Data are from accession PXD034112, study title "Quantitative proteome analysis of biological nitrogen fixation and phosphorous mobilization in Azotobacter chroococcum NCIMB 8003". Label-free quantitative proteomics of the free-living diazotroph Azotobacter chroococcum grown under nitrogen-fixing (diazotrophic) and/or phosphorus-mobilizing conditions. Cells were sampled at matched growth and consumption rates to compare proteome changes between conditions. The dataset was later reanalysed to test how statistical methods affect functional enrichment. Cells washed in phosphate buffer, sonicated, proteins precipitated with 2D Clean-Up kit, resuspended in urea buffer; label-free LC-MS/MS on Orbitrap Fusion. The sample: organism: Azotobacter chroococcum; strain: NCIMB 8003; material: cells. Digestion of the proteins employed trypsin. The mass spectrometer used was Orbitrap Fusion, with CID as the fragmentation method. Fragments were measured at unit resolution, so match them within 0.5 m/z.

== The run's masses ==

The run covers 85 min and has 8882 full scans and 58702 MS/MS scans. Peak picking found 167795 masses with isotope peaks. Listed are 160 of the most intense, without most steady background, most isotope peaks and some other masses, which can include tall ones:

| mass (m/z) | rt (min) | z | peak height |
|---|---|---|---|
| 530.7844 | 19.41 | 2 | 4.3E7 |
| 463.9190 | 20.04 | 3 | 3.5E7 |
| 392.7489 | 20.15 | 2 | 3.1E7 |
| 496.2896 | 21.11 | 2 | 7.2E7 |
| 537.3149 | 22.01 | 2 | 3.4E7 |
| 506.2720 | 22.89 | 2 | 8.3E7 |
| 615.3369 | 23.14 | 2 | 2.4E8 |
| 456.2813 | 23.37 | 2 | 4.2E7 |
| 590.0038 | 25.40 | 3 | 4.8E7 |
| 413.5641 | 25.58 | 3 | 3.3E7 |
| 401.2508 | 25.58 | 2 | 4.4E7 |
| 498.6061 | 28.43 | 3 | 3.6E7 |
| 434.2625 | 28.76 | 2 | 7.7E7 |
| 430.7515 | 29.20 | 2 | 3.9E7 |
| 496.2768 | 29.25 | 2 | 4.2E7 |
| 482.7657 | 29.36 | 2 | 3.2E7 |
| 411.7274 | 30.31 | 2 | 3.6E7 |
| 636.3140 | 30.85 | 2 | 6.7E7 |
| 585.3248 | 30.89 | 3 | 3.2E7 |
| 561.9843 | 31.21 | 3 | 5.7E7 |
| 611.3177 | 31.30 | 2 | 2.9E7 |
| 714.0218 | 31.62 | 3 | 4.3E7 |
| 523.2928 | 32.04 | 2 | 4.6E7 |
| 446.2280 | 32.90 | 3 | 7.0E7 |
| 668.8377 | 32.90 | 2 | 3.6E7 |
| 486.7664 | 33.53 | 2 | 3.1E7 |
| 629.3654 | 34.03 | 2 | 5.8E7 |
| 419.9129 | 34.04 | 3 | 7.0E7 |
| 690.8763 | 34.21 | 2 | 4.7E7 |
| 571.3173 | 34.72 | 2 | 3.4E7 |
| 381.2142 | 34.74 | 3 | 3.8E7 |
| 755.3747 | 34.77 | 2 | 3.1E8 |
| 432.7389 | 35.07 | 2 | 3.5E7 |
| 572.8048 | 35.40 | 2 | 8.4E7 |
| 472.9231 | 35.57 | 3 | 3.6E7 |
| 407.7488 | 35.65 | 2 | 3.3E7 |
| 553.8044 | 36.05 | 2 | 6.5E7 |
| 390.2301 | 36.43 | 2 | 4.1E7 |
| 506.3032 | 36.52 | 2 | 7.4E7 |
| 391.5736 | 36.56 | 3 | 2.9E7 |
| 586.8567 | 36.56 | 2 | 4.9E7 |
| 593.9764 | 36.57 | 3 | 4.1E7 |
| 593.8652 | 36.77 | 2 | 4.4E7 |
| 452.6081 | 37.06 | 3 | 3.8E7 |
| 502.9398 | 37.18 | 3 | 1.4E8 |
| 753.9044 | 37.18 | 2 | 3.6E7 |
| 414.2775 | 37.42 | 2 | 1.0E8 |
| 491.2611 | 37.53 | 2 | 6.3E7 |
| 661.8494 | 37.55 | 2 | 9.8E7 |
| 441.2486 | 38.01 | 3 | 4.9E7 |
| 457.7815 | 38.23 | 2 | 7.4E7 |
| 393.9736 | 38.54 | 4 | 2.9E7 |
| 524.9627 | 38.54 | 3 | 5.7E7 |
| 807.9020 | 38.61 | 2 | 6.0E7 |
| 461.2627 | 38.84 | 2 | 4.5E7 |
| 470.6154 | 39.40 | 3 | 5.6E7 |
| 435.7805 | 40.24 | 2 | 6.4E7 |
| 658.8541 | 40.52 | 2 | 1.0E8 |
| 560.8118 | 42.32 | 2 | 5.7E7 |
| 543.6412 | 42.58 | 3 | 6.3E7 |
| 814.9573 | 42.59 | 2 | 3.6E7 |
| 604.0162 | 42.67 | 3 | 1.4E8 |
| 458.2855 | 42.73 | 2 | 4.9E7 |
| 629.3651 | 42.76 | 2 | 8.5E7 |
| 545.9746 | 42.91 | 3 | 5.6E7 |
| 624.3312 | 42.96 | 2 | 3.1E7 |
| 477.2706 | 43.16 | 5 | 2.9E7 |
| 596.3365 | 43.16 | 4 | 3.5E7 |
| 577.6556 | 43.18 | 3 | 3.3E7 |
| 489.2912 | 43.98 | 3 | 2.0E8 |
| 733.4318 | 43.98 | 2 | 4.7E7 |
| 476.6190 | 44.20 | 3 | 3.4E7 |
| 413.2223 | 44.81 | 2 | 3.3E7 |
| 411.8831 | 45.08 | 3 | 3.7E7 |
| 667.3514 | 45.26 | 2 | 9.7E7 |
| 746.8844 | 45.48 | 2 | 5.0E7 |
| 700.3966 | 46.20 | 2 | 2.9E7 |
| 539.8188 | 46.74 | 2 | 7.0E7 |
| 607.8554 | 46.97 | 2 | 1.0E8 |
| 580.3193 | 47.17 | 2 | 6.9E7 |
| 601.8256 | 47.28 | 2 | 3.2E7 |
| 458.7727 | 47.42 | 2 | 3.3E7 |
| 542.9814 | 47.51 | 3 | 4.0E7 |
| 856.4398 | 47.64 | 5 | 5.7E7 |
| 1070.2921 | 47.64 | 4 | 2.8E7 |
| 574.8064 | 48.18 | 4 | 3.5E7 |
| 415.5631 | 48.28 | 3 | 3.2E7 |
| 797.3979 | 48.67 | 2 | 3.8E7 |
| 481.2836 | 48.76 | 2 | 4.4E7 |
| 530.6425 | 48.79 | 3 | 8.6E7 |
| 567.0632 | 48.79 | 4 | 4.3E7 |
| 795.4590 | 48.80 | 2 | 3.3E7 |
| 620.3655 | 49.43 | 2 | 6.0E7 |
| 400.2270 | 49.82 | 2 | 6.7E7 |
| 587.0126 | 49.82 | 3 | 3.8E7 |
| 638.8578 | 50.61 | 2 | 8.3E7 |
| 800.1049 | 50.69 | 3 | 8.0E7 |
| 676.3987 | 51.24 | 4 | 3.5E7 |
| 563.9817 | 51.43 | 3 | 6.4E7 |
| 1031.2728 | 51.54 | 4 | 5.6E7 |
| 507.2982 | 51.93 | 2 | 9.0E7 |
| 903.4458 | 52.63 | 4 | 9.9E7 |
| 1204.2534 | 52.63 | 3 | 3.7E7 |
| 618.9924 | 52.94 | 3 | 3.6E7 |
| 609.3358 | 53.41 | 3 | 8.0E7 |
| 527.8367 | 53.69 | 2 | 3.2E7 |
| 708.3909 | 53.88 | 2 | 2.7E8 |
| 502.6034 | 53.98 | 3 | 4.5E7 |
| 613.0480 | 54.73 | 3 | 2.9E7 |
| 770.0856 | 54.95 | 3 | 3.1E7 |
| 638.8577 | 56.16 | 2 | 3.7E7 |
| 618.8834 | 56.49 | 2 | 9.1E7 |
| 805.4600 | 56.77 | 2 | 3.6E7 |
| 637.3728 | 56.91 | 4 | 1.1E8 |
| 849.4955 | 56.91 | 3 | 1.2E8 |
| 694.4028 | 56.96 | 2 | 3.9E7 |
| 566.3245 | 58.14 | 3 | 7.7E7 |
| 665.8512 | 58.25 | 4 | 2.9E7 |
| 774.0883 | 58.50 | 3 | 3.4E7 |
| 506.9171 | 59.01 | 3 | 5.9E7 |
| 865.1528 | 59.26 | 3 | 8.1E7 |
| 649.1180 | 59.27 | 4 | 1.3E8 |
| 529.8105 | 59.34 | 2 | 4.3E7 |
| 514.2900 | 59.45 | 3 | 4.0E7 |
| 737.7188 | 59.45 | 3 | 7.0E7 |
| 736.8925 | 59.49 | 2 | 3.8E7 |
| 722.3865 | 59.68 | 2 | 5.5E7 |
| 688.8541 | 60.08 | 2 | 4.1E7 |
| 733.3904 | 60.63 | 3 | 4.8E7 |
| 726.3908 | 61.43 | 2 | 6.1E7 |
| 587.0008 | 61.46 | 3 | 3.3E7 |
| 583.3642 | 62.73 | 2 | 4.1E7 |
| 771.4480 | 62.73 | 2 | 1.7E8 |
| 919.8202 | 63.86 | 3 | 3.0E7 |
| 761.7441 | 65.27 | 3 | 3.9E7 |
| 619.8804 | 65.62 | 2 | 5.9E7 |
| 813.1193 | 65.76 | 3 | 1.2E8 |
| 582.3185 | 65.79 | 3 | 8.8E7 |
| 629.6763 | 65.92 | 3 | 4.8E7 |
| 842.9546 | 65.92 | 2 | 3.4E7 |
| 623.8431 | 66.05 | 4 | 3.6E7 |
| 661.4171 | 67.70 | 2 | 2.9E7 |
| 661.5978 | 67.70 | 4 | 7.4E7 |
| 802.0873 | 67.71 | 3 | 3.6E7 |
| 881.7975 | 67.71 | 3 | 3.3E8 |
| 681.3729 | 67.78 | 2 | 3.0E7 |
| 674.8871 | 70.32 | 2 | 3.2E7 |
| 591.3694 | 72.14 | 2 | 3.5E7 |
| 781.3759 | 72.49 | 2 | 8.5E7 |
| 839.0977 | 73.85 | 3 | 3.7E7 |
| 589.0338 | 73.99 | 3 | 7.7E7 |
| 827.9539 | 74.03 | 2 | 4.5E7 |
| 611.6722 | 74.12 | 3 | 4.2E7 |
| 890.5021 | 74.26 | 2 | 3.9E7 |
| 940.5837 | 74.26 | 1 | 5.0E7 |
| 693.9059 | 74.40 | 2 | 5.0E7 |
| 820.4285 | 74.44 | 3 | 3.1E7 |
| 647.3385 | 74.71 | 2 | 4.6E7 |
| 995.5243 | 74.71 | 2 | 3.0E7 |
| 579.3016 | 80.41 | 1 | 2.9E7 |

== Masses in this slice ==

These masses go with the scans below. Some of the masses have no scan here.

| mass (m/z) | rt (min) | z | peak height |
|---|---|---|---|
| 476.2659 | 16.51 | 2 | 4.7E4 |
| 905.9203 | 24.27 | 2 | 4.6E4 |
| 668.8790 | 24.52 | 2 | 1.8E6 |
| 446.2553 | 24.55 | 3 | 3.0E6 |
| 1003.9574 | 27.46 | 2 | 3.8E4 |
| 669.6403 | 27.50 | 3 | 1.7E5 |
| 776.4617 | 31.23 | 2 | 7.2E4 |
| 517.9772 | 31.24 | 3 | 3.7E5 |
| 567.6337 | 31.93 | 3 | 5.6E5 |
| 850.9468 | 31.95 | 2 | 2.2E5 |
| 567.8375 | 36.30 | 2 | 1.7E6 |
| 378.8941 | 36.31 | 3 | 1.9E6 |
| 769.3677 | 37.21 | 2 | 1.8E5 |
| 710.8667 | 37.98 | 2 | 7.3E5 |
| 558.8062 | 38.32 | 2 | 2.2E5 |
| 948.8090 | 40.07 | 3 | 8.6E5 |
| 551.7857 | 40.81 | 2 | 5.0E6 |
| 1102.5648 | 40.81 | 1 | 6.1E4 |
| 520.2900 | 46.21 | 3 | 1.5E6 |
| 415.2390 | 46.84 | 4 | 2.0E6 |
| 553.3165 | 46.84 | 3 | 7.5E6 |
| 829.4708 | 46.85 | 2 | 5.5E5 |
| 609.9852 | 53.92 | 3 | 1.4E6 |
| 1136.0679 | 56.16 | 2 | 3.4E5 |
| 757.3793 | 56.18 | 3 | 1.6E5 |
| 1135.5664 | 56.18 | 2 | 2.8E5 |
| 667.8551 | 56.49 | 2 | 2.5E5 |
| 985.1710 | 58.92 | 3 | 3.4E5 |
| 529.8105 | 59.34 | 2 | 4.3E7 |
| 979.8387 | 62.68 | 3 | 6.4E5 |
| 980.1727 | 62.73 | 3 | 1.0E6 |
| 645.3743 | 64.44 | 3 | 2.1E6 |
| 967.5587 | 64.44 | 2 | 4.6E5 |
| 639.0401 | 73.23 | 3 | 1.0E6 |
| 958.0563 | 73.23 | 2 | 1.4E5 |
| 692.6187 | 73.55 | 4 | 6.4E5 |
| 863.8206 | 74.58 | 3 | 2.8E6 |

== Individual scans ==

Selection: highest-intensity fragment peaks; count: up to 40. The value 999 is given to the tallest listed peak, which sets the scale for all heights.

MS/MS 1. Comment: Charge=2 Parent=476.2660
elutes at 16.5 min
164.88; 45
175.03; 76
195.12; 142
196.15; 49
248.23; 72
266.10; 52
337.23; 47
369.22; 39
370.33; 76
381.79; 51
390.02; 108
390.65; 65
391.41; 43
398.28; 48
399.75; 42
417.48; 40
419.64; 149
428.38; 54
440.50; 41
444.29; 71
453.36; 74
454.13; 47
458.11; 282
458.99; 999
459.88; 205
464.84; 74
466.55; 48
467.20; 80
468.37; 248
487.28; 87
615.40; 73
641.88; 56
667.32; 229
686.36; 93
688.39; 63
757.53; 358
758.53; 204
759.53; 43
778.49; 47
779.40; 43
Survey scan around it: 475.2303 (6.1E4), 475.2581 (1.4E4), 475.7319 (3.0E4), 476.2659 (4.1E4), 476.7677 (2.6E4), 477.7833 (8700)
Ranked matches:
1. GHAAQQAIR (confidence 0.99)
Fragment matches: 175.03 = y1, 195.12 = b2, 248.23 = b3-H2O, 266.10 = b3, 337.23 = b4, 467.20 = p-H2O++, 487.28 = y4, 615.40 = y5, 686.36 = y6, 757.53 = y7, 758.53 = y7 13C

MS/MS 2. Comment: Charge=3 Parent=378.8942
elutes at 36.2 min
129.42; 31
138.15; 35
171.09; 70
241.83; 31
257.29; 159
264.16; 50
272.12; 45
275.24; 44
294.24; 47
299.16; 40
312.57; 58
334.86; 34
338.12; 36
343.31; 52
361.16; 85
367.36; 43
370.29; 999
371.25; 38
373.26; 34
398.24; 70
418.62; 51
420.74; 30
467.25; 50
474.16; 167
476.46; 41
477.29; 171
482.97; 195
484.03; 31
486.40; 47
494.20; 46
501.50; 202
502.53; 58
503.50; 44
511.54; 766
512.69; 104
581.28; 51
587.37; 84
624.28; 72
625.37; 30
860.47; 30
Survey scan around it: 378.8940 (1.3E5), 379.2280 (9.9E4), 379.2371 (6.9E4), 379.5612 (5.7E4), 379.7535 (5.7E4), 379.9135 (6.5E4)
Ranked matches:
1. LGQVLFSDKK (confidence 0.99)
Fragment matches: 138.15 = y2++, 171.09 = b2, 257.29 = y2-H2O, 275.24 = y2, 299.16 = b3, 312.57 = y5++, 361.16 = y6-NH3++, 370.29 = a4, 398.24 = b4, 474.16 = y8-H2O++ or y8-NH3++, 477.29 = y4, 482.97 = y8++, 511.54 = y9++, 624.28 = y5, 625.37 = y5 13C, 860.47 = b8

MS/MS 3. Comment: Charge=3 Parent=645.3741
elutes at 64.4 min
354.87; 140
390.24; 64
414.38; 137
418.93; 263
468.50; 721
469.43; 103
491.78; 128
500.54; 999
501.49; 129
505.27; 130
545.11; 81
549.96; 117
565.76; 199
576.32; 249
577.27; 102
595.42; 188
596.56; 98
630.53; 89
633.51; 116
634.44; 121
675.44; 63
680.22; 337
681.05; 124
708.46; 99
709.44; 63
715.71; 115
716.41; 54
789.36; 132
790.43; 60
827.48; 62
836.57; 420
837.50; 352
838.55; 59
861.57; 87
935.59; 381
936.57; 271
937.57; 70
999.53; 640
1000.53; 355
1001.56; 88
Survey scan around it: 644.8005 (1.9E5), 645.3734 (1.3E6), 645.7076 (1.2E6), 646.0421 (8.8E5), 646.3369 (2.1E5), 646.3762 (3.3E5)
Ranked matches:
1. RLDPLLQVPLNVADSQR (confidence 0.99)
Fragment matches: 354.87 = b6++, 390.24 = y3, 418.93 = b7++, 468.50 = b8++, 500.54 = y9++, 505.27 = y4, 549.96 = y10++, 576.32 = y5, 577.27 = y5 13C, 595.42 = b5, 596.56 = b5 13C, 630.53 = b11++, 675.44 = y6, 680.22 = b12++, 708.46 = b6, 715.71 = b13++, 789.36 = y7, 790.43 = y7 13C, 836.57 = b7, 935.59 = b8, 936.57 = b8 13C, 999.53 = y9, 1000.53 = y9 13C

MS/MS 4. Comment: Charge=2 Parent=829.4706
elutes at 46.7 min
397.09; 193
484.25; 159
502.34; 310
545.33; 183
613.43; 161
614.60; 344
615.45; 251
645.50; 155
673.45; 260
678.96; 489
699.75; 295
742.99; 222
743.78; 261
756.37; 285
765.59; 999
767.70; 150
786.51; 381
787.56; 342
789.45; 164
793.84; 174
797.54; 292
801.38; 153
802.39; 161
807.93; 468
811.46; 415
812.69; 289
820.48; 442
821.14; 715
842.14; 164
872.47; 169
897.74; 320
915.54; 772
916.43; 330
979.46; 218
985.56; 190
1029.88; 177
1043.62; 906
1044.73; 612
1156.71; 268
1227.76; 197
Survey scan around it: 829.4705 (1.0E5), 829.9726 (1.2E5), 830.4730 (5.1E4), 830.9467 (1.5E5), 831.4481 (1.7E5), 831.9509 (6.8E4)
Ranked matches:
1. ATEEAIKELQERLK (confidence 0.99)
Fragment matches: 484.25 = b5-H2O, 502.34 = b5, 545.33 = y4, 614.60 = y10++, 673.45 = y5, 678.96 = y11++, 743.78 = y12++, 786.51 = y6, 820.48 = p-H2O++, 872.47 = b8, 915.54 = y7, 916.43 = y7 13C, 985.56 = b9, 1043.62 = y8, 1044.73 = y8 13C, 1156.71 = y9, 1227.76 = y10

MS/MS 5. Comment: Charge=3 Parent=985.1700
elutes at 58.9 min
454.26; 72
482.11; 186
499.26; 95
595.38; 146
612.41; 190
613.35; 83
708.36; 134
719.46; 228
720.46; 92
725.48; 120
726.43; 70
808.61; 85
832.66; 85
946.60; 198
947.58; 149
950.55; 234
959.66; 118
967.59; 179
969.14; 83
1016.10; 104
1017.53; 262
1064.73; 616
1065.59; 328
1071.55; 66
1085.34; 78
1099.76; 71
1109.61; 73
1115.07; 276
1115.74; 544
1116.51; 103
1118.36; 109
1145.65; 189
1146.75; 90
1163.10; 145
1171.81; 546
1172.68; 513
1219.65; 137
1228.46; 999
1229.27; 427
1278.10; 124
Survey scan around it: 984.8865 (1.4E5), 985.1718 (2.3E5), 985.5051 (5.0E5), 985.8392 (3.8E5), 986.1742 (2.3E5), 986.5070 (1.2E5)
Ranked matches:
1. GLDNVILTPHVGGSTM[+15.9949]EAQANIGSEVAEK (confidence 0.90)
Fragment matches: 499.26 = b5, 595.38 = b6-NH3, 612.41 = b6, 613.35 = b6 13C, 719.46 = y7, 720.46 = y7 13C, 725.48 = b7, 726.43 = b7 13C, 808.61 = b8-H2O, 946.60 = y9, 969.14 = b19++, 1016.10 = y20++, 1017.53 = y10, 1064.73 = y21++, 1115.07 = y22++, 1118.36 = b22++, 1145.65 = y11, 1171.81 = y23++, 1228.46 = y24++, 1278.10 = y25++

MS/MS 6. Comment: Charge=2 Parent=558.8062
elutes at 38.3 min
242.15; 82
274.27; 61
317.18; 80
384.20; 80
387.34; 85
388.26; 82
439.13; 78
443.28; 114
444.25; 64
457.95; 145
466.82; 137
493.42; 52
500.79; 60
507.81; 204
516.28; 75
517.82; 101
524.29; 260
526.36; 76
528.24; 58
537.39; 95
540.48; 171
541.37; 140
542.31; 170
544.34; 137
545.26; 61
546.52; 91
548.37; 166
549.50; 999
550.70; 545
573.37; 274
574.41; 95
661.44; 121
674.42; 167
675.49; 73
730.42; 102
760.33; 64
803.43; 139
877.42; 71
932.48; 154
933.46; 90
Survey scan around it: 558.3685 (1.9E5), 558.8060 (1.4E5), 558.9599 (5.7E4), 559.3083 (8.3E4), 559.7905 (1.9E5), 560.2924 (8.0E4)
Ranked matches:
1. LAEETGELVR (confidence 0.99)
Fragment matches: 274.27 = y2, 387.34 = y3, 443.28 = b4, 457.95 = y8-H2O++, 466.82 = y8++, 493.42 = y9-H2O++, 526.36 = b5-H2O, 544.34 = b5, 545.26 = b5 13C, 549.50 = p-H2O++, 573.37 = y5, 574.41 = y5 13C, 674.42 = y6, 675.49 = y6 13C, 730.42 = b7, 803.43 = y7, 932.48 = y8, 933.46 = y8 13C

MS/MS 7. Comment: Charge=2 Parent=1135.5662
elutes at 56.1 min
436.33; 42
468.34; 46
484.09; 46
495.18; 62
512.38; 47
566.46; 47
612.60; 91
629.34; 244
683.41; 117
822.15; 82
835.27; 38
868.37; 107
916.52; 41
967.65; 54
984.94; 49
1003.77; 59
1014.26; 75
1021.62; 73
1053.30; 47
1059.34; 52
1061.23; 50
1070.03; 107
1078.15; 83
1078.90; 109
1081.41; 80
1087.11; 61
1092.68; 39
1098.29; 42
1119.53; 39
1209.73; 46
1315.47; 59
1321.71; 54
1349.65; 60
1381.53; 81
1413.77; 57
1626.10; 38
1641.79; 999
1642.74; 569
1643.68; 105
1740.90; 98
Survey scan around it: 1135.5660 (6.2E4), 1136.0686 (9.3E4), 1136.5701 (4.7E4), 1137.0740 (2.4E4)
Ranked matches:
1. SQVTNVPYGDLEVGQQASYSK (confidence 0.90)
Fragment matches: 484.09 = y4, 512.38 = b5-H2O, 629.34 = b6, 683.41 = y6, 868.37 = y8, 967.65 = y9, 1209.73 = y11, 1381.53 = y13, 1641.79 = y15, 1642.74 = y15 13C, 1740.90 = y16

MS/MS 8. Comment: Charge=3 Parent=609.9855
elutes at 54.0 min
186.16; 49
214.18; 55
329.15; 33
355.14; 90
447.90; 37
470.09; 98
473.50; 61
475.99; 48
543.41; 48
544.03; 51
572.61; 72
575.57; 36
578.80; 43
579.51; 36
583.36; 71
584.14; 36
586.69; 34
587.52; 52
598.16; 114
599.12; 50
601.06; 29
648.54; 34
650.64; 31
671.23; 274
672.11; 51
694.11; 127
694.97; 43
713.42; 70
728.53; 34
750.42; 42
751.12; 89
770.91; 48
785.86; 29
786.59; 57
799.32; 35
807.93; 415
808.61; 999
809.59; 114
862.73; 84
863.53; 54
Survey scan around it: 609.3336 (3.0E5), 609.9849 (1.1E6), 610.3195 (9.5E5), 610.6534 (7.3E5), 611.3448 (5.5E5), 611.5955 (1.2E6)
Ranked matches:
1. NVDLSRPTPQWMVER (confidence 0.99)
Fragment matches: 186.16 = a2, 214.18 = b2, 329.15 = b3, 473.50 = y7++, 694.11 = y11++, 713.42 = b12++, 750.42 = y12++, 807.93 = y13++

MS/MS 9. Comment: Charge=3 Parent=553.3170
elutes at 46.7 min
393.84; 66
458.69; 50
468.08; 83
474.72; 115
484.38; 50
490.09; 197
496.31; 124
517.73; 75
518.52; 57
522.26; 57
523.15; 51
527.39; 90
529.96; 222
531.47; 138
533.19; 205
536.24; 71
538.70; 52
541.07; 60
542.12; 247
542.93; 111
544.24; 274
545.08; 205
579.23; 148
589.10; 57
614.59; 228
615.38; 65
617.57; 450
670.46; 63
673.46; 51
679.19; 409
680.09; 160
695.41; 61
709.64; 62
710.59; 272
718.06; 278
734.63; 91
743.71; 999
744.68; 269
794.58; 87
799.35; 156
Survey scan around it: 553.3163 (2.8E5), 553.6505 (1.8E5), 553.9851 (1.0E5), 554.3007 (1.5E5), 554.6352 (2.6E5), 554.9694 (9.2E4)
The same neutral mass as scan 4, in a different charge state and at about the same time. The peaks in common include scan 4's y5, y10++, y11++ and y12++.
Ranked matches:
1. ATEEAIKELQERLK (confidence 0.99)
Fragment matches: 393.84 = y6++, 522.26 = y8++, 527.39 = y4-H2O, 529.96 = y13+++, 579.23 = y9++, 614.59 = y10++, 673.46 = y5, 679.19 = y11++, 743.71 = y12++

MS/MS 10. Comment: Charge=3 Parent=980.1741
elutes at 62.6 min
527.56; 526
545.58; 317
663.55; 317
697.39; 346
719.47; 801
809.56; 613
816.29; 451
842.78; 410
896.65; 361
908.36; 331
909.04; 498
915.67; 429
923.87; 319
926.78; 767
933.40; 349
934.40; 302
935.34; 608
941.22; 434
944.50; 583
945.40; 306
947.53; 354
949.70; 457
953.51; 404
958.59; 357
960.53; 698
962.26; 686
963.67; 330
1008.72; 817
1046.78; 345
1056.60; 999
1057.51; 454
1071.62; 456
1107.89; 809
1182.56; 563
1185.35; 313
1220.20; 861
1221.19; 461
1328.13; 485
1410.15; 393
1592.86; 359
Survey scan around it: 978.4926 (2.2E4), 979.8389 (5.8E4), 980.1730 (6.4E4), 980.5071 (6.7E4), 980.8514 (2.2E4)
Ranked matches:
1. GLDNVILTPHVGGSTMEAQANIGSEVAEK at M+1 (confidence 0.35)
2. GLDNVILTPHVGGSTMEAQAN[+0.9840]IGSEVAEK (confidence 0.10)
3. other (confidence 0.55)
The extra dalton could be deamidation or an isotope peak.
Fragment matches for the leading candidate: 719.47 = y7, 1056.60 = y21++, 1182.56 = b24++, 1220.20 = y24++, 1592.86 = b16

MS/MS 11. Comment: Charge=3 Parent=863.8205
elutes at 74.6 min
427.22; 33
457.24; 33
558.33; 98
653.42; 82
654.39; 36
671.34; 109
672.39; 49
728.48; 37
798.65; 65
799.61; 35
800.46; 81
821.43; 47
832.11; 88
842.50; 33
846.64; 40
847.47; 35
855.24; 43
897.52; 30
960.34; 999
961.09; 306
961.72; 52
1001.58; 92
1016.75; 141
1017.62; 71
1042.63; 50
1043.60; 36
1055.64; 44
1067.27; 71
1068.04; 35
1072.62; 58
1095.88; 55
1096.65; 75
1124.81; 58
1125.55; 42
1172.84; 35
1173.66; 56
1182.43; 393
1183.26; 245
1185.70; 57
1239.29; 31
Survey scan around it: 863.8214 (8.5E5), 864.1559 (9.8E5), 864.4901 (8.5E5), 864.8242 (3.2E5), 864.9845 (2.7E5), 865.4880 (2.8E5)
Ranked matches:
1. ILDDTLPLLAEAGIVPIENPDKSR (confidence 0.90)
Fragment matches: 457.24 = b4, 558.33 = b5, 671.34 = b6, 672.39 = b6 13C, 798.65 = y15++, 855.24 = y16++, 960.34 = y18++, 1016.75 = y19++, 1055.64 = y9, 1067.27 = y20++, 1124.81 = y21++, 1182.43 = y22++

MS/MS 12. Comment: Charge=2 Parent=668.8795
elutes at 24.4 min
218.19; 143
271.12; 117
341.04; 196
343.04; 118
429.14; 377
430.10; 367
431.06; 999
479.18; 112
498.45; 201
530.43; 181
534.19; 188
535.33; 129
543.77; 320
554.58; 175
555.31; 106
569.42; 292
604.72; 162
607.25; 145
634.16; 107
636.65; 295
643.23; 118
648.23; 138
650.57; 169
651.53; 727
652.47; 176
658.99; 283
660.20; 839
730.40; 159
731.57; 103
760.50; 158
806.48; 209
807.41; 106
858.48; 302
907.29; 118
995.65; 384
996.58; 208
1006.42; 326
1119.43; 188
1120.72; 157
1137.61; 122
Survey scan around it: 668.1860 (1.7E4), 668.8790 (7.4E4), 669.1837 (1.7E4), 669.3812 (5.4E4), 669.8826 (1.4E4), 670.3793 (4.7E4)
Ranked matches:
1. AQAAHQQASLLAK (confidence 0.99)
Fragment matches: 218.19 = y2, 271.12 = b3, 479.18 = b5, 498.45 = y9++, 569.42 = y11++, 607.25 = b6, 660.20 = p-H2O++, 730.40 = y7, 806.48 = b8, 807.41 = b8 13C, 858.48 = y8, 995.65 = y9, 996.58 = y9 13C, 1006.42 = b10, 1119.43 = b11, 1137.61 = y11

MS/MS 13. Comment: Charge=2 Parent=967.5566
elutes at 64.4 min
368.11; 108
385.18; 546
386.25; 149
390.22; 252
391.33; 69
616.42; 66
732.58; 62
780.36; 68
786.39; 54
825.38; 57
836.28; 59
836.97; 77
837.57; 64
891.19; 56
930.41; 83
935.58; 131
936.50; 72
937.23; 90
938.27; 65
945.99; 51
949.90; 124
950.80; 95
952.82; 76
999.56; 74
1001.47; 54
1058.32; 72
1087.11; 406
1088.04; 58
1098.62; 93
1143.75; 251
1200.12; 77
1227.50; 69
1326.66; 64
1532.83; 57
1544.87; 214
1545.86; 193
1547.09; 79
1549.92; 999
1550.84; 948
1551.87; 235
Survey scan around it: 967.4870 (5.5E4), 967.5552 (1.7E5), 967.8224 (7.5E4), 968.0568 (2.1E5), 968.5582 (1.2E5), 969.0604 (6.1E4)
The same neutral mass as scan 3, in a different charge state and at about the same time. The peaks in common include that scan's b8, y3 and y9.
Ranked matches:
1. RLDPLLQVPLNVADSQR (confidence 0.90)
Fragment matches: 368.11 = b3-NH3, 385.18 = b3, 386.25 = b3 13C, 390.22 = y3, 391.33 = y3 13C, 935.58 = b8, 936.50 = b8 13C, 999.56 = y9, 1098.62 = y10, 1532.83 = y14-NH3, 1544.87 = b14, 1545.86 = b14 13C, 1549.92 = y14, 1550.84 = y14 13C

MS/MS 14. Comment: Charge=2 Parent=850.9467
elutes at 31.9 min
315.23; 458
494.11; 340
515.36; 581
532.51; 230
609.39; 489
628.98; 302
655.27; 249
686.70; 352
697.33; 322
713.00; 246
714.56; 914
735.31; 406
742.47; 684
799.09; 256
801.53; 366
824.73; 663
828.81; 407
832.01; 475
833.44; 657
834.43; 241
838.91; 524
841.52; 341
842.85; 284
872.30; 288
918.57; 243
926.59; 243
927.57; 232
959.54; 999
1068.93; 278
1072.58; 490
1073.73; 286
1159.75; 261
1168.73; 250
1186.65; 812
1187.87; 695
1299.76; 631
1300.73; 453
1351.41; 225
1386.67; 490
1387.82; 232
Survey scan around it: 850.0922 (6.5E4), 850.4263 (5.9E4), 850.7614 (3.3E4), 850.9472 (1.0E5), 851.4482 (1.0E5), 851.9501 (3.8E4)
Ranked matches:
1. IC[+57.0215]KLNIDENQGTPAK (confidence 0.99)
Fragment matches: 315.23 = y3, 515.36 = b4, 714.56 = y13++, 742.47 = b6, 841.52 = p-H2O++, 842.85 = p-NH3++, 959.54 = y9, 1072.58 = y10, 1073.73 = y10 13C, 1186.65 = y11, 1299.76 = y12, 1300.73 = y12 13C, 1386.67 = b12, 1387.82 = b12 13C

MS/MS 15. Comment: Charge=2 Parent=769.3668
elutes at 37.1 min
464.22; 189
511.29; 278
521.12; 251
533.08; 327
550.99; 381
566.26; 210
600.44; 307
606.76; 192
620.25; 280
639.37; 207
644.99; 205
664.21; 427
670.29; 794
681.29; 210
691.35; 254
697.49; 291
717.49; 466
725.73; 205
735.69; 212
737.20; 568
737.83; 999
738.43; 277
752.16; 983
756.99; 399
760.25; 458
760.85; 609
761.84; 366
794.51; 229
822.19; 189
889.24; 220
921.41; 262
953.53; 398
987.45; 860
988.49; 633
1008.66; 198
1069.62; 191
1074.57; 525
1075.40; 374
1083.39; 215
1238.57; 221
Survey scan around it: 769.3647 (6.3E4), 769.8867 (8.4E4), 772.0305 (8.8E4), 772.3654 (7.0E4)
Ranked matches:
1. DGQYSPQAATGEVSK (confidence 0.90)
Fragment matches: 464.22 = b4, 533.08 = b5-H2O, 620.25 = y6, 691.35 = y7, 760.25 = p-H2O++, 987.45 = y10, 988.49 = y10 13C, 1074.57 = y11, 1075.40 = y11 13C

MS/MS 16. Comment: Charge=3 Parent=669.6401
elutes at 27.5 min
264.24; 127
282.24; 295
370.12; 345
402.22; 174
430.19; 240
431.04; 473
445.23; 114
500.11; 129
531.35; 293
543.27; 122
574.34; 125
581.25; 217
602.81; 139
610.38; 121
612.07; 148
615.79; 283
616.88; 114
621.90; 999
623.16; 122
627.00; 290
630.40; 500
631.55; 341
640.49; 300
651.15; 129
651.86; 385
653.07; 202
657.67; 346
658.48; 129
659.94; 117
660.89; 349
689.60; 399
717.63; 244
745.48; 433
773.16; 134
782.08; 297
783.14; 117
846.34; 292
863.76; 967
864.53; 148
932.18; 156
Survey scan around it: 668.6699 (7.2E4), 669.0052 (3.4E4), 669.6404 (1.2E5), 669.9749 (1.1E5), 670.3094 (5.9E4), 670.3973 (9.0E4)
Ranked matches:
1. SGHYERDNSDTDVENIR (confidence 0.99)
Fragment matches: 264.24 = b3-H2O, 282.24 = b3, 402.22 = y3, 445.23 = b4, 531.35 = y4, 574.34 = b5, 581.25 = b10++, 621.90 = y15+++, 630.40 = y5, 689.60 = b12++, 717.63 = y12++, 745.48 = y6, 782.08 = y13++, 846.34 = y7, 863.76 = y14++, 932.18 = y15++

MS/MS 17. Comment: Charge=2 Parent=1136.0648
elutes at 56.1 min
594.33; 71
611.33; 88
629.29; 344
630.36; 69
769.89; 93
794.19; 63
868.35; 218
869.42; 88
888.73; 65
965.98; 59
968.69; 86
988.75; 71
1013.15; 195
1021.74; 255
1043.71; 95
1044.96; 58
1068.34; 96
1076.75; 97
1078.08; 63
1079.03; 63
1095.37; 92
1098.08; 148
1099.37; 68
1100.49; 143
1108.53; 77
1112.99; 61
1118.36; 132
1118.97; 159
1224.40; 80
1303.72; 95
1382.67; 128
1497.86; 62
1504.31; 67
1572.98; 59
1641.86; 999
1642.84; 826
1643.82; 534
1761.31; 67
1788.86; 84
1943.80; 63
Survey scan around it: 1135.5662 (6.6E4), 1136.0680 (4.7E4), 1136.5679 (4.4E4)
Ranked matches:
1. SQVTNVPYGDLEVGQQASYSK at M+1 (confidence 0.45)
2. SQVTNVPYGDLEVGQ[+0.9840]QASYSK (confidence 0.05)
3. SQVTNVPYGDLEVGQQ[+0.9840]ASYSK (confidence 0.05)
4. other (confidence 0.45)
The extra dalton could be deamidation or an isotope peak.
Fragment matches for the leading candidate: 611.33 = b6-H2O, 629.29 = b6, 630.36 = b6 13C, 868.35 = y8, 869.42 = y8 13C, 1303.72 = b12, 1641.86 = y15, 1642.84 = y15 13C

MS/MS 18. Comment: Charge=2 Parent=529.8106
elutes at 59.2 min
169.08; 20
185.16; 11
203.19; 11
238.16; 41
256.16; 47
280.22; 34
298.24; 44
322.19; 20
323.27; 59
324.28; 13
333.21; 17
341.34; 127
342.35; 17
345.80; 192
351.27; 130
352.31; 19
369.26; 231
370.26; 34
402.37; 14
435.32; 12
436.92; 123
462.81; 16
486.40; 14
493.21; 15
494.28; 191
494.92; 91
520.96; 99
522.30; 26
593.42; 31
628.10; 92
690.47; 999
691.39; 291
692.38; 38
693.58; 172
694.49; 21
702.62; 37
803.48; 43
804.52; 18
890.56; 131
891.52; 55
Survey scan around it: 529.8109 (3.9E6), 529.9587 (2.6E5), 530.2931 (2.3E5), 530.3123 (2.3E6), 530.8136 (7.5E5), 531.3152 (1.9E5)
Ranked matches:
1. APSLPASIFR (confidence 0.99)
Fragment matches: 238.16 = b3-H2O, 256.16 = b3, 322.19 = y2, 341.34 = a4, 345.80 = y6++, 351.27 = b4-H2O, 352.31 = b4-H2O 13C, 369.26 = b4, 370.26 = b4 13C, 435.32 = y3, 436.92 = y8-H2O++, 494.28 = y9++, 520.96 = p-H2O++, 522.30 = y4, 593.42 = y5, 690.47 = y6, 691.39 = y6 13C, 803.48 = y7, 804.52 = y7 13C, 890.56 = y8, 891.52 = y8 13C

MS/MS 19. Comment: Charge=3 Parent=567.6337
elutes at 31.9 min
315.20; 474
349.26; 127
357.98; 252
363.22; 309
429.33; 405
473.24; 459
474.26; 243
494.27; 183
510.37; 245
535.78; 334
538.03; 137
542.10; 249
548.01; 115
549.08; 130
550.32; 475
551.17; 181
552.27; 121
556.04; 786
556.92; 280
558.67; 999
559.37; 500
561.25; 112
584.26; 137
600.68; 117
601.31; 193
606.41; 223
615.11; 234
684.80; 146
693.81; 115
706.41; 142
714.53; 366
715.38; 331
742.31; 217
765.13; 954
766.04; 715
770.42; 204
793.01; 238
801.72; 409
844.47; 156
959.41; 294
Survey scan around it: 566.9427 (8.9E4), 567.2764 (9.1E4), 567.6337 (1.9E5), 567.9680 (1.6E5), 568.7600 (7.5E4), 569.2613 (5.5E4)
Same neutral mass as scan 14, in a different charge state and at about the same time. Shared peaks include scan 14's y3, y9 and y13++.
Ranked matches:
1. IC[+57.0215]KLNIDENQGTPAK (confidence 0.99)
Fragment matches: 315.20 = y3, 349.26 = y7-H2O++, 429.33 = b7++, 473.24 = y5, 584.26 = y6-NH3, 601.31 = y6, 615.11 = b10++, 684.80 = b12-H2O++, 693.81 = b12++, 714.53 = y13++, 742.31 = b6 or b13++, 844.47 = y8, 959.41 = y9

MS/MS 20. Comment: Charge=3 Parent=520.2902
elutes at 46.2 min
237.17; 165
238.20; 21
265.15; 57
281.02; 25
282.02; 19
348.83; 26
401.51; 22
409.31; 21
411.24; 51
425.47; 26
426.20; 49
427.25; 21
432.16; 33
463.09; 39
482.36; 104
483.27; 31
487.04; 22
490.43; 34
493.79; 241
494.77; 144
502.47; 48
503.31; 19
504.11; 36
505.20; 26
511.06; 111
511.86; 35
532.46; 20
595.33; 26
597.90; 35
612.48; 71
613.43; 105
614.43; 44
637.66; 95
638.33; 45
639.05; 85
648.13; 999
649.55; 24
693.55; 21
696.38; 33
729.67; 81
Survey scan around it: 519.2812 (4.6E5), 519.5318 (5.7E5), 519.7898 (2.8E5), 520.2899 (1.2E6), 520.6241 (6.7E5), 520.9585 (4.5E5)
Ranked matches:
1. TYAERLETLAHVR (confidence 0.99)
Fragment matches: 237.17 = a2, 265.15 = b2, 348.83 = y6++, 411.24 = y3, 482.36 = y4, 483.27 = y4 13C, 595.33 = y5, 612.48 = y10++, 639.05 = y11-H2O++, 648.13 = y11++, 696.38 = y6, 729.67 = y12++

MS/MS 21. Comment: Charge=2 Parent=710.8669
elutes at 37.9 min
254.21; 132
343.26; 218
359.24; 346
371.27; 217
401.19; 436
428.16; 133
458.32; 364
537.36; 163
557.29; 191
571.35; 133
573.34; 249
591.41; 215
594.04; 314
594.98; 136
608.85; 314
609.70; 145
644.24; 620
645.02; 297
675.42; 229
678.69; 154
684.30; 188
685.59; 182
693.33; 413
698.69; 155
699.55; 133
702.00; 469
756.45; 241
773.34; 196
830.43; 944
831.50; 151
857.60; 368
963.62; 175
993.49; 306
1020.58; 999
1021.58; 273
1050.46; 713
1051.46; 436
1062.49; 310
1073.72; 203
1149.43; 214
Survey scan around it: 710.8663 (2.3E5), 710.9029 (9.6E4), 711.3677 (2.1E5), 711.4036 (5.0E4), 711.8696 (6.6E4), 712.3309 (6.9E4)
Ranked matches: not identified

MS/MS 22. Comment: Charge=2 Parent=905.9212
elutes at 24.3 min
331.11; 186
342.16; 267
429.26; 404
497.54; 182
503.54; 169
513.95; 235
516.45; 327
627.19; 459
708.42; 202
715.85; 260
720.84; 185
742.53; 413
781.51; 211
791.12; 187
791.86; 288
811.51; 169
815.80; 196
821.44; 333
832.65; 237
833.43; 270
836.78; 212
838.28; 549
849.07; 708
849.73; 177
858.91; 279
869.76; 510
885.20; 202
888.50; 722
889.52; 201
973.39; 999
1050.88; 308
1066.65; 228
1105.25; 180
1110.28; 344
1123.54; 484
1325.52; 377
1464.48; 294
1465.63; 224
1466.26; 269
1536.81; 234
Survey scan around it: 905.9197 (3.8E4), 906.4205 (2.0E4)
Ranked matches:
1. AVAEDSQHPSTPEDAKE (confidence 0.90)
Fragment matches: 720.84 = y13++, 838.28 = b8, 973.39 = y9, 1110.28 = y10, 1123.54 = b11, 1325.52 = y12, 1464.48 = b14, 1465.63 = b14 13C

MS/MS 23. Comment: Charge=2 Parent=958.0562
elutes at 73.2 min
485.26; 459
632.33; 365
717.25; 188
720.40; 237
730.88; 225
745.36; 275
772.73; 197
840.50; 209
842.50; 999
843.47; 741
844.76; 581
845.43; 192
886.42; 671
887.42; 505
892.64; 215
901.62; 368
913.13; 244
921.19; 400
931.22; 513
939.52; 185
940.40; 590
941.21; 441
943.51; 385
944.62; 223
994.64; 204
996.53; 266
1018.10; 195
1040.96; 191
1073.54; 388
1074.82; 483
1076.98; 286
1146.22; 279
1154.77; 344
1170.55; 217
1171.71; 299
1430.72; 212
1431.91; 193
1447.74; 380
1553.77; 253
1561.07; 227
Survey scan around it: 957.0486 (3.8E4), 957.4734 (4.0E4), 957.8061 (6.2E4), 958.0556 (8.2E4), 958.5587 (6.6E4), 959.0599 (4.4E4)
Ranked matches:
1. NKILFENLTPLFPNVR (confidence 0.90)
Fragment matches: 485.26 = y4, 632.33 = y5, 745.36 = b6 or y6, 842.50 = y7, 943.51 = y8, 944.62 = y8 13C, 1073.54 = b9, 1170.55 = y10 or b10, 1430.72 = b12, 1431.91 = b12 13C

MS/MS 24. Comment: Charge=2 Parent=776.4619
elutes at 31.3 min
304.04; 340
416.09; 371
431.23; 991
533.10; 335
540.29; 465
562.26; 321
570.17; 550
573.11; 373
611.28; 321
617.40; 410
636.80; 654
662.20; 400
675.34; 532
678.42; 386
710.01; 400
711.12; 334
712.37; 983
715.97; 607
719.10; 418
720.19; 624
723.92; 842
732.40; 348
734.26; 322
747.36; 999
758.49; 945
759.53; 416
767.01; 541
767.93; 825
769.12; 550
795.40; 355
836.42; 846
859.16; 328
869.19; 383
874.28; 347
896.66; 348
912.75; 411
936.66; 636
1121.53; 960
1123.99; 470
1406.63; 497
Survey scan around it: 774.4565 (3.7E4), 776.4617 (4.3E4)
Ranked matches:
1. RKNNPLLVGEAGVGK (confidence 0.90)
Fragment matches: 431.23 = y5, 617.40 = y7, 836.42 = b7, 1121.53 = b10

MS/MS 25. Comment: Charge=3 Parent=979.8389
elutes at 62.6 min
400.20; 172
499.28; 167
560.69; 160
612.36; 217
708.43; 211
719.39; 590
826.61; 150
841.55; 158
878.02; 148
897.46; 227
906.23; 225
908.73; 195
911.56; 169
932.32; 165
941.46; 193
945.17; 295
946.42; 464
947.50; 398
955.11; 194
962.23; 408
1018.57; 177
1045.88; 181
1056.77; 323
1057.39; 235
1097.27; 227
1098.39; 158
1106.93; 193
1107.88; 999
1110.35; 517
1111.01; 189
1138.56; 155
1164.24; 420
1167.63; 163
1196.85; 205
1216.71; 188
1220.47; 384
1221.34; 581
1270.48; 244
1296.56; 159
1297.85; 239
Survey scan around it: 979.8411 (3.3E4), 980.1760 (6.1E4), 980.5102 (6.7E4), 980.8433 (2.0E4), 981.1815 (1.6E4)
Compared with scan 5, this peptide measures about 15.99 Da lighter. Shared peaks include scan 5's b5, b6, y7 and y9. Shifted by that mass, divided by the ion's charge: scan 5's b22++ to 1110.35, y21++ to 1056.77, y22++ to 1106.93, y24++ to 1220.47.
Ranked matches:
1. GLDNVILTPHVGGSTMEAQANIGSEVAEK (confidence 0.90)
Fragment matches: 400.20 = b4, 499.28 = b5, 612.36 = b6, 708.43 = b7-NH3, 719.39 = y7, 826.61 = b8, 946.42 = y9, 1056.77 = y21++, 1106.93 = y22++, 1110.35 = b22++, 1138.56 = b23++, 1216.71 = y12 or b12, 1220.47 = y24++, 1296.56 = b26++

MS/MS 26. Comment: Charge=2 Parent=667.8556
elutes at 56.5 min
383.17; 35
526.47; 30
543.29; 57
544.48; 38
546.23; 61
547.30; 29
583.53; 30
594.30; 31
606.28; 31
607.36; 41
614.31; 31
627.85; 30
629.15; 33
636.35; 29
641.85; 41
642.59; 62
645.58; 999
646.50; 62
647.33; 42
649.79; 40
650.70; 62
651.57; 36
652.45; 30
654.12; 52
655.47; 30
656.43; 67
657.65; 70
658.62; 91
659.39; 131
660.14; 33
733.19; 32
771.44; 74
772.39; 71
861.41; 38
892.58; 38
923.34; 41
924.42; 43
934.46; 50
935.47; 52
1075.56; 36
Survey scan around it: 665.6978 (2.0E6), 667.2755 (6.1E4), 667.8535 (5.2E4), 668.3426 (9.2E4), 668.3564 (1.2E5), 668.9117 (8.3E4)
Ranked matches:
1. ETVAYDLPEGLK (confidence 0.90)
Fragment matches: 383.17 = b4-H2O, 543.29 = y5, 546.23 = b5-H2O, 656.43 = y6, 658.62 = p-H2O++, 771.44 = y7, 861.41 = a8, 934.46 = y8, 1075.56 = b10

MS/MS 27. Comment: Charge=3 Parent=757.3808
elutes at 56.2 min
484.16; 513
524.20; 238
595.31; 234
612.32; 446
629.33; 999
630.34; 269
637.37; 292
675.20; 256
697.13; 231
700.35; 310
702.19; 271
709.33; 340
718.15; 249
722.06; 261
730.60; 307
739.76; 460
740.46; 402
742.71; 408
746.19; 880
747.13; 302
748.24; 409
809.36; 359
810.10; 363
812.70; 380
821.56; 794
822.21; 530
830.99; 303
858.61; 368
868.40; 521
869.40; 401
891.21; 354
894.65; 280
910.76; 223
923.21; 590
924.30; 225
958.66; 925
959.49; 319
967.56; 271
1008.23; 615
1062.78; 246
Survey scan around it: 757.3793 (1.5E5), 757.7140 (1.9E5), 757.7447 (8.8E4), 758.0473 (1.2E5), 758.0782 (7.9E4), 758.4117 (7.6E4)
The same neutral mass as scan 7, at another charge and at about the same time. Shared peaks include that scan's b6, y4, y8 and y9.
Ranked matches:
1. SQVTNVPYGDLEVGQQASYSK (confidence 0.60)
2. other (confidence 0.40)
Fragment matches: 484.16 = y4, 629.33 = b6, 630.34 = b6 13C, 702.19 = b13++, 730.60 = b14++, 821.56 = y15++, 858.61 = b16++, 868.40 = y8, 967.56 = y9, 1062.78 = b20++

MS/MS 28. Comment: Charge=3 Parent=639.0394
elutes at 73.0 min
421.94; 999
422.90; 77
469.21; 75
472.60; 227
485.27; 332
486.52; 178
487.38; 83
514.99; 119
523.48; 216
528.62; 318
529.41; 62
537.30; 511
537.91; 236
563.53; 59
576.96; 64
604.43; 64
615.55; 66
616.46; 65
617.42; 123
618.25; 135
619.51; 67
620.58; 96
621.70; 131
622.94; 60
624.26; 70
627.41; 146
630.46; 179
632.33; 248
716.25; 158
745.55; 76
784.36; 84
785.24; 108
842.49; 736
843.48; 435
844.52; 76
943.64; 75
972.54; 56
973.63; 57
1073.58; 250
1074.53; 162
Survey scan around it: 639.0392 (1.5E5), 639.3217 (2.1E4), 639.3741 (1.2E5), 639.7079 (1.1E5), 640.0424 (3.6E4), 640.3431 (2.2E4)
The same neutral mass as scan 23, in a different charge state and at about the same time. Recurring here: that scan's b9, y4, y5, y7 and y8.
Ranked matches:
1. NKILFENLTPLFPNVR (confidence 0.99)
Fragment matches: 421.94 = y7++, 469.21 = b4, 472.60 = y8++, 485.27 = y4, 528.62 = y9++ or b9-H2O++, 537.30 = b9++, 632.33 = y5, 716.25 = b12++, 842.49 = y7, 843.48 = y7 13C, 943.64 = y8, 972.54 = b8, 1073.58 = b9, 1074.53 = b9 13C

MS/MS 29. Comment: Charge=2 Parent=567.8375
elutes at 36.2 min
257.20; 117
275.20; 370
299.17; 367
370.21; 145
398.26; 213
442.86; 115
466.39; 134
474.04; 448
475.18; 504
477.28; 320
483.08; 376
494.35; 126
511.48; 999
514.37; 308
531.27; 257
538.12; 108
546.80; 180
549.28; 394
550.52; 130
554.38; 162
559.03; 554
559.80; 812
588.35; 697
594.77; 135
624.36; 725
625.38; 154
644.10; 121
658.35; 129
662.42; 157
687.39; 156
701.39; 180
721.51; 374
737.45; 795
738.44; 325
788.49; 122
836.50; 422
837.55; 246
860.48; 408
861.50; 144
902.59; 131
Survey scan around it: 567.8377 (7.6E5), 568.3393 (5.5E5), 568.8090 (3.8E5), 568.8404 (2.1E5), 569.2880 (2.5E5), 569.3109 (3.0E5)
The same neutral mass as scan 2, at another charge and at about the same time. Shared peaks include scan 2's b3, b4, b8, y2, y4, y5 and y8++.
Ranked matches:
1. LGQVLFSDKK (confidence 0.99)
Fragment matches: 257.20 = y2-H2O, 275.20 = y2, 299.17 = b3, 370.21 = a4, 398.26 = b4, 477.28 = y4, 483.08 = y8++, 494.35 = b5-NH3, 511.48 = y9++ or b5, 559.03 = p-H2O++, 559.80 = p-NH3++, 624.36 = y5, 625.38 = y5 13C, 658.35 = b6, 737.45 = y6, 738.44 = y6 13C, 836.50 = y7, 837.55 = y7 13C, 860.48 = b8, 861.50 = b8 13C

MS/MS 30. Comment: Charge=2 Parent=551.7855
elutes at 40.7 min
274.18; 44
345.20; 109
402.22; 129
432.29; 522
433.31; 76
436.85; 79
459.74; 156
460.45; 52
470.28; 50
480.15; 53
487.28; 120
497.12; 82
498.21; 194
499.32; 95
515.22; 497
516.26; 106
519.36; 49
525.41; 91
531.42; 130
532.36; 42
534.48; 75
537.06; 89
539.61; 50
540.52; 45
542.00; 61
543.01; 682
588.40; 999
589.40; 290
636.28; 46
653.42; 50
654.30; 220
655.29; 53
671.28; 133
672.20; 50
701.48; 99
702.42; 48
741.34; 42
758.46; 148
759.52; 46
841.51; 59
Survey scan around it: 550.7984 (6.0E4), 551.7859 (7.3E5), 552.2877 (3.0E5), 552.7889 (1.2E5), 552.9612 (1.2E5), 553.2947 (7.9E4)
Ranked matches:
1. DDNGIGVSAVR (confidence 0.99)
Fragment matches: 274.18 = y2, 345.20 = b3 or y3, 402.22 = b4, 432.29 = y4, 433.31 = y4 13C, 436.85 = y9++, 487.28 = a5, 498.21 = b5-NH3, 515.22 = b5, 516.26 = b5 13C, 531.42 = y5, 532.36 = y5 13C, 543.01 = p-H2O++, 588.40 = y6, 589.40 = y6 13C, 653.42 = b7-H2O, 654.30 = b7-NH3, 655.29 = b7-NH3 13C, 671.28 = b7, 672.20 = b7 13C, 701.48 = y7, 702.42 = y7 13C, 741.34 = b8-NH3, 758.46 = y8, 759.52 = y8 13C

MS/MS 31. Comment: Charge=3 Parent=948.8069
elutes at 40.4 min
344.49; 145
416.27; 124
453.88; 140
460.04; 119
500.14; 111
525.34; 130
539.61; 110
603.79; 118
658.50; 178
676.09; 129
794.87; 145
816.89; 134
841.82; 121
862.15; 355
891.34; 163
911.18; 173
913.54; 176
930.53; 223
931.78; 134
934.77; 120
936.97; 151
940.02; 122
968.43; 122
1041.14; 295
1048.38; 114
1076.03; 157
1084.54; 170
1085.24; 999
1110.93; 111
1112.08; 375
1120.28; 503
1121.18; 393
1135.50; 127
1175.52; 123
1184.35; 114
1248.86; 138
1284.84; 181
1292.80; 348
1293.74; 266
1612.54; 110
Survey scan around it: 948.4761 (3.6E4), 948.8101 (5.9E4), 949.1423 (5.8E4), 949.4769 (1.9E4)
Ranked matches:
1. IFSEQASWNTDADIESGNKGHRPGVK at M+1 (confidence 0.60)
2. IFSEQASWN[+0.9840]TDADIESGNKGHRPGVK (confidence 0.15)
3. IFSEQASWNTDADIESGN[+0.9840]KGHRPGVK (confidence 0.10)
4. other (confidence 0.15)
The extra dalton could be deamidation or an isotope peak.
Fragment matches for the leading candidate: 525.34 = y10++, 676.09 = b6 or b12++, 862.15 = y24+++, 891.34 = y17++, 911.18 = y25+++, 1041.14 = y19++, 1084.54 = y20++, 1120.28 = y21++, 1135.50 = b21-H2O++, 1184.35 = y22++, 1248.86 = y23++

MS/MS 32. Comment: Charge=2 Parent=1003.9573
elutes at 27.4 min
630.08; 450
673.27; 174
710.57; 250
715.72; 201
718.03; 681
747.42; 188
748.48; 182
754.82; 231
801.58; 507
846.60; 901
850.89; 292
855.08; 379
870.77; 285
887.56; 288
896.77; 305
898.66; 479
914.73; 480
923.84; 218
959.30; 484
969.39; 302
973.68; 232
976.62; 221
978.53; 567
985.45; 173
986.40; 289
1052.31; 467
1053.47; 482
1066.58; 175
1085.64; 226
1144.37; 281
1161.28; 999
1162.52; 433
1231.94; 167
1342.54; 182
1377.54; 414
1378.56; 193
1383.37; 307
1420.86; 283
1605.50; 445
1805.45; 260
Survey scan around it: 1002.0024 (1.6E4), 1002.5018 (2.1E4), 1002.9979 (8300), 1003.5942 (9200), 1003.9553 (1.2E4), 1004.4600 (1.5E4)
Ranked matches:
1. SGHYERDNSDTDVENIR (confidence 0.90)
Fragment matches: 630.08 = y5, 846.60 = y7, 959.30 = b8, 1144.37 = b10-NH3 or y10-H2O, 1161.28 = b10, 1377.54 = b12, 1378.56 = b12 13C, 1605.50 = b14

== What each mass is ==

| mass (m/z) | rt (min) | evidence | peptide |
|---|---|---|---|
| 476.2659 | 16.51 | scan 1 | GHAAQQAIR |
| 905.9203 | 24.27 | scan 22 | AVAEDSQHPSTPEDAKE |
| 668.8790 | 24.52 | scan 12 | AQAAHQQASLLAK |
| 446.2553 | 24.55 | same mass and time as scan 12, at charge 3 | AQAAHQQASLLAK |
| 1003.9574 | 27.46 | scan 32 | SGHYERDNSDTDVENIR |
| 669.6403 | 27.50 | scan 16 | SGHYERDNSDTDVENIR |
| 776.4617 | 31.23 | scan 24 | RKNNPLLVGEAGVGK |
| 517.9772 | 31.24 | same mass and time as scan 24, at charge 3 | RKNNPLLVGEAGVGK |
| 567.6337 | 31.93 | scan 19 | IC[+57.0215]KLNIDENQGTPAK |
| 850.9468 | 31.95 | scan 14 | IC[+57.0215]KLNIDENQGTPAK |
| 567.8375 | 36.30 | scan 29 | LGQVLFSDKK |
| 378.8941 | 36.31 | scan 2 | LGQVLFSDKK |
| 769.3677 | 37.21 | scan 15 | DGQYSPQAATGEVSK |
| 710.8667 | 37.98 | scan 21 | unassigned |
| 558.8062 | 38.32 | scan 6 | LAEETGELVR |
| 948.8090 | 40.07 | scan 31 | IFSEQASWNTDADIESGNKGHRPGVK at M+1 (uncertain) |
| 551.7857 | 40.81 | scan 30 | DDNGIGVSAVR |
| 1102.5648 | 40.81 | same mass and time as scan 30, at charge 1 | DDNGIGVSAVR |
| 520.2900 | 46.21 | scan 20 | TYAERLETLAHVR |
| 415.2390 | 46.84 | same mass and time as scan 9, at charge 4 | ATEEAIKELQERLK |
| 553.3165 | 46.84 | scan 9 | ATEEAIKELQERLK |
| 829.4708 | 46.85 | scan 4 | ATEEAIKELQERLK |
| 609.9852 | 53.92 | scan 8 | NVDLSRPTPQWMVER |
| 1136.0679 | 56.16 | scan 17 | SQVTNVPYGDLEVGQQASYSK at M+1 (only a guess) |
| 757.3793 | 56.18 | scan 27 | SQVTNVPYGDLEVGQQASYSK (uncertain) |
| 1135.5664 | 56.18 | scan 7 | SQVTNVPYGDLEVGQQASYSK |
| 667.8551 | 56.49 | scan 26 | ETVAYDLPEGLK |
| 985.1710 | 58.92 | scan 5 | GLDNVILTPHVGGSTM[+15.9949]EAQANIGSEVAEK |
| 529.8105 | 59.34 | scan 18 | APSLPASIFR |
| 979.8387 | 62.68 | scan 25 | GLDNVILTPHVGGSTMEAQANIGSEVAEK |
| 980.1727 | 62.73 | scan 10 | GLDNVILTPHVGGSTMEAQANIGSEVAEK at M+1 (only a guess) |
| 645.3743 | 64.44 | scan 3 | RLDPLLQVPLNVADSQR |
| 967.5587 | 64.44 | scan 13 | RLDPLLQVPLNVADSQR |
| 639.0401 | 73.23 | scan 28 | NKILFENLTPLFPNVR |
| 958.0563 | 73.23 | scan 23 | NKILFENLTPLFPNVR |
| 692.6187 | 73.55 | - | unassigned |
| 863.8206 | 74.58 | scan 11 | ILDDTLPLLAEAGIVPIENPDKSR |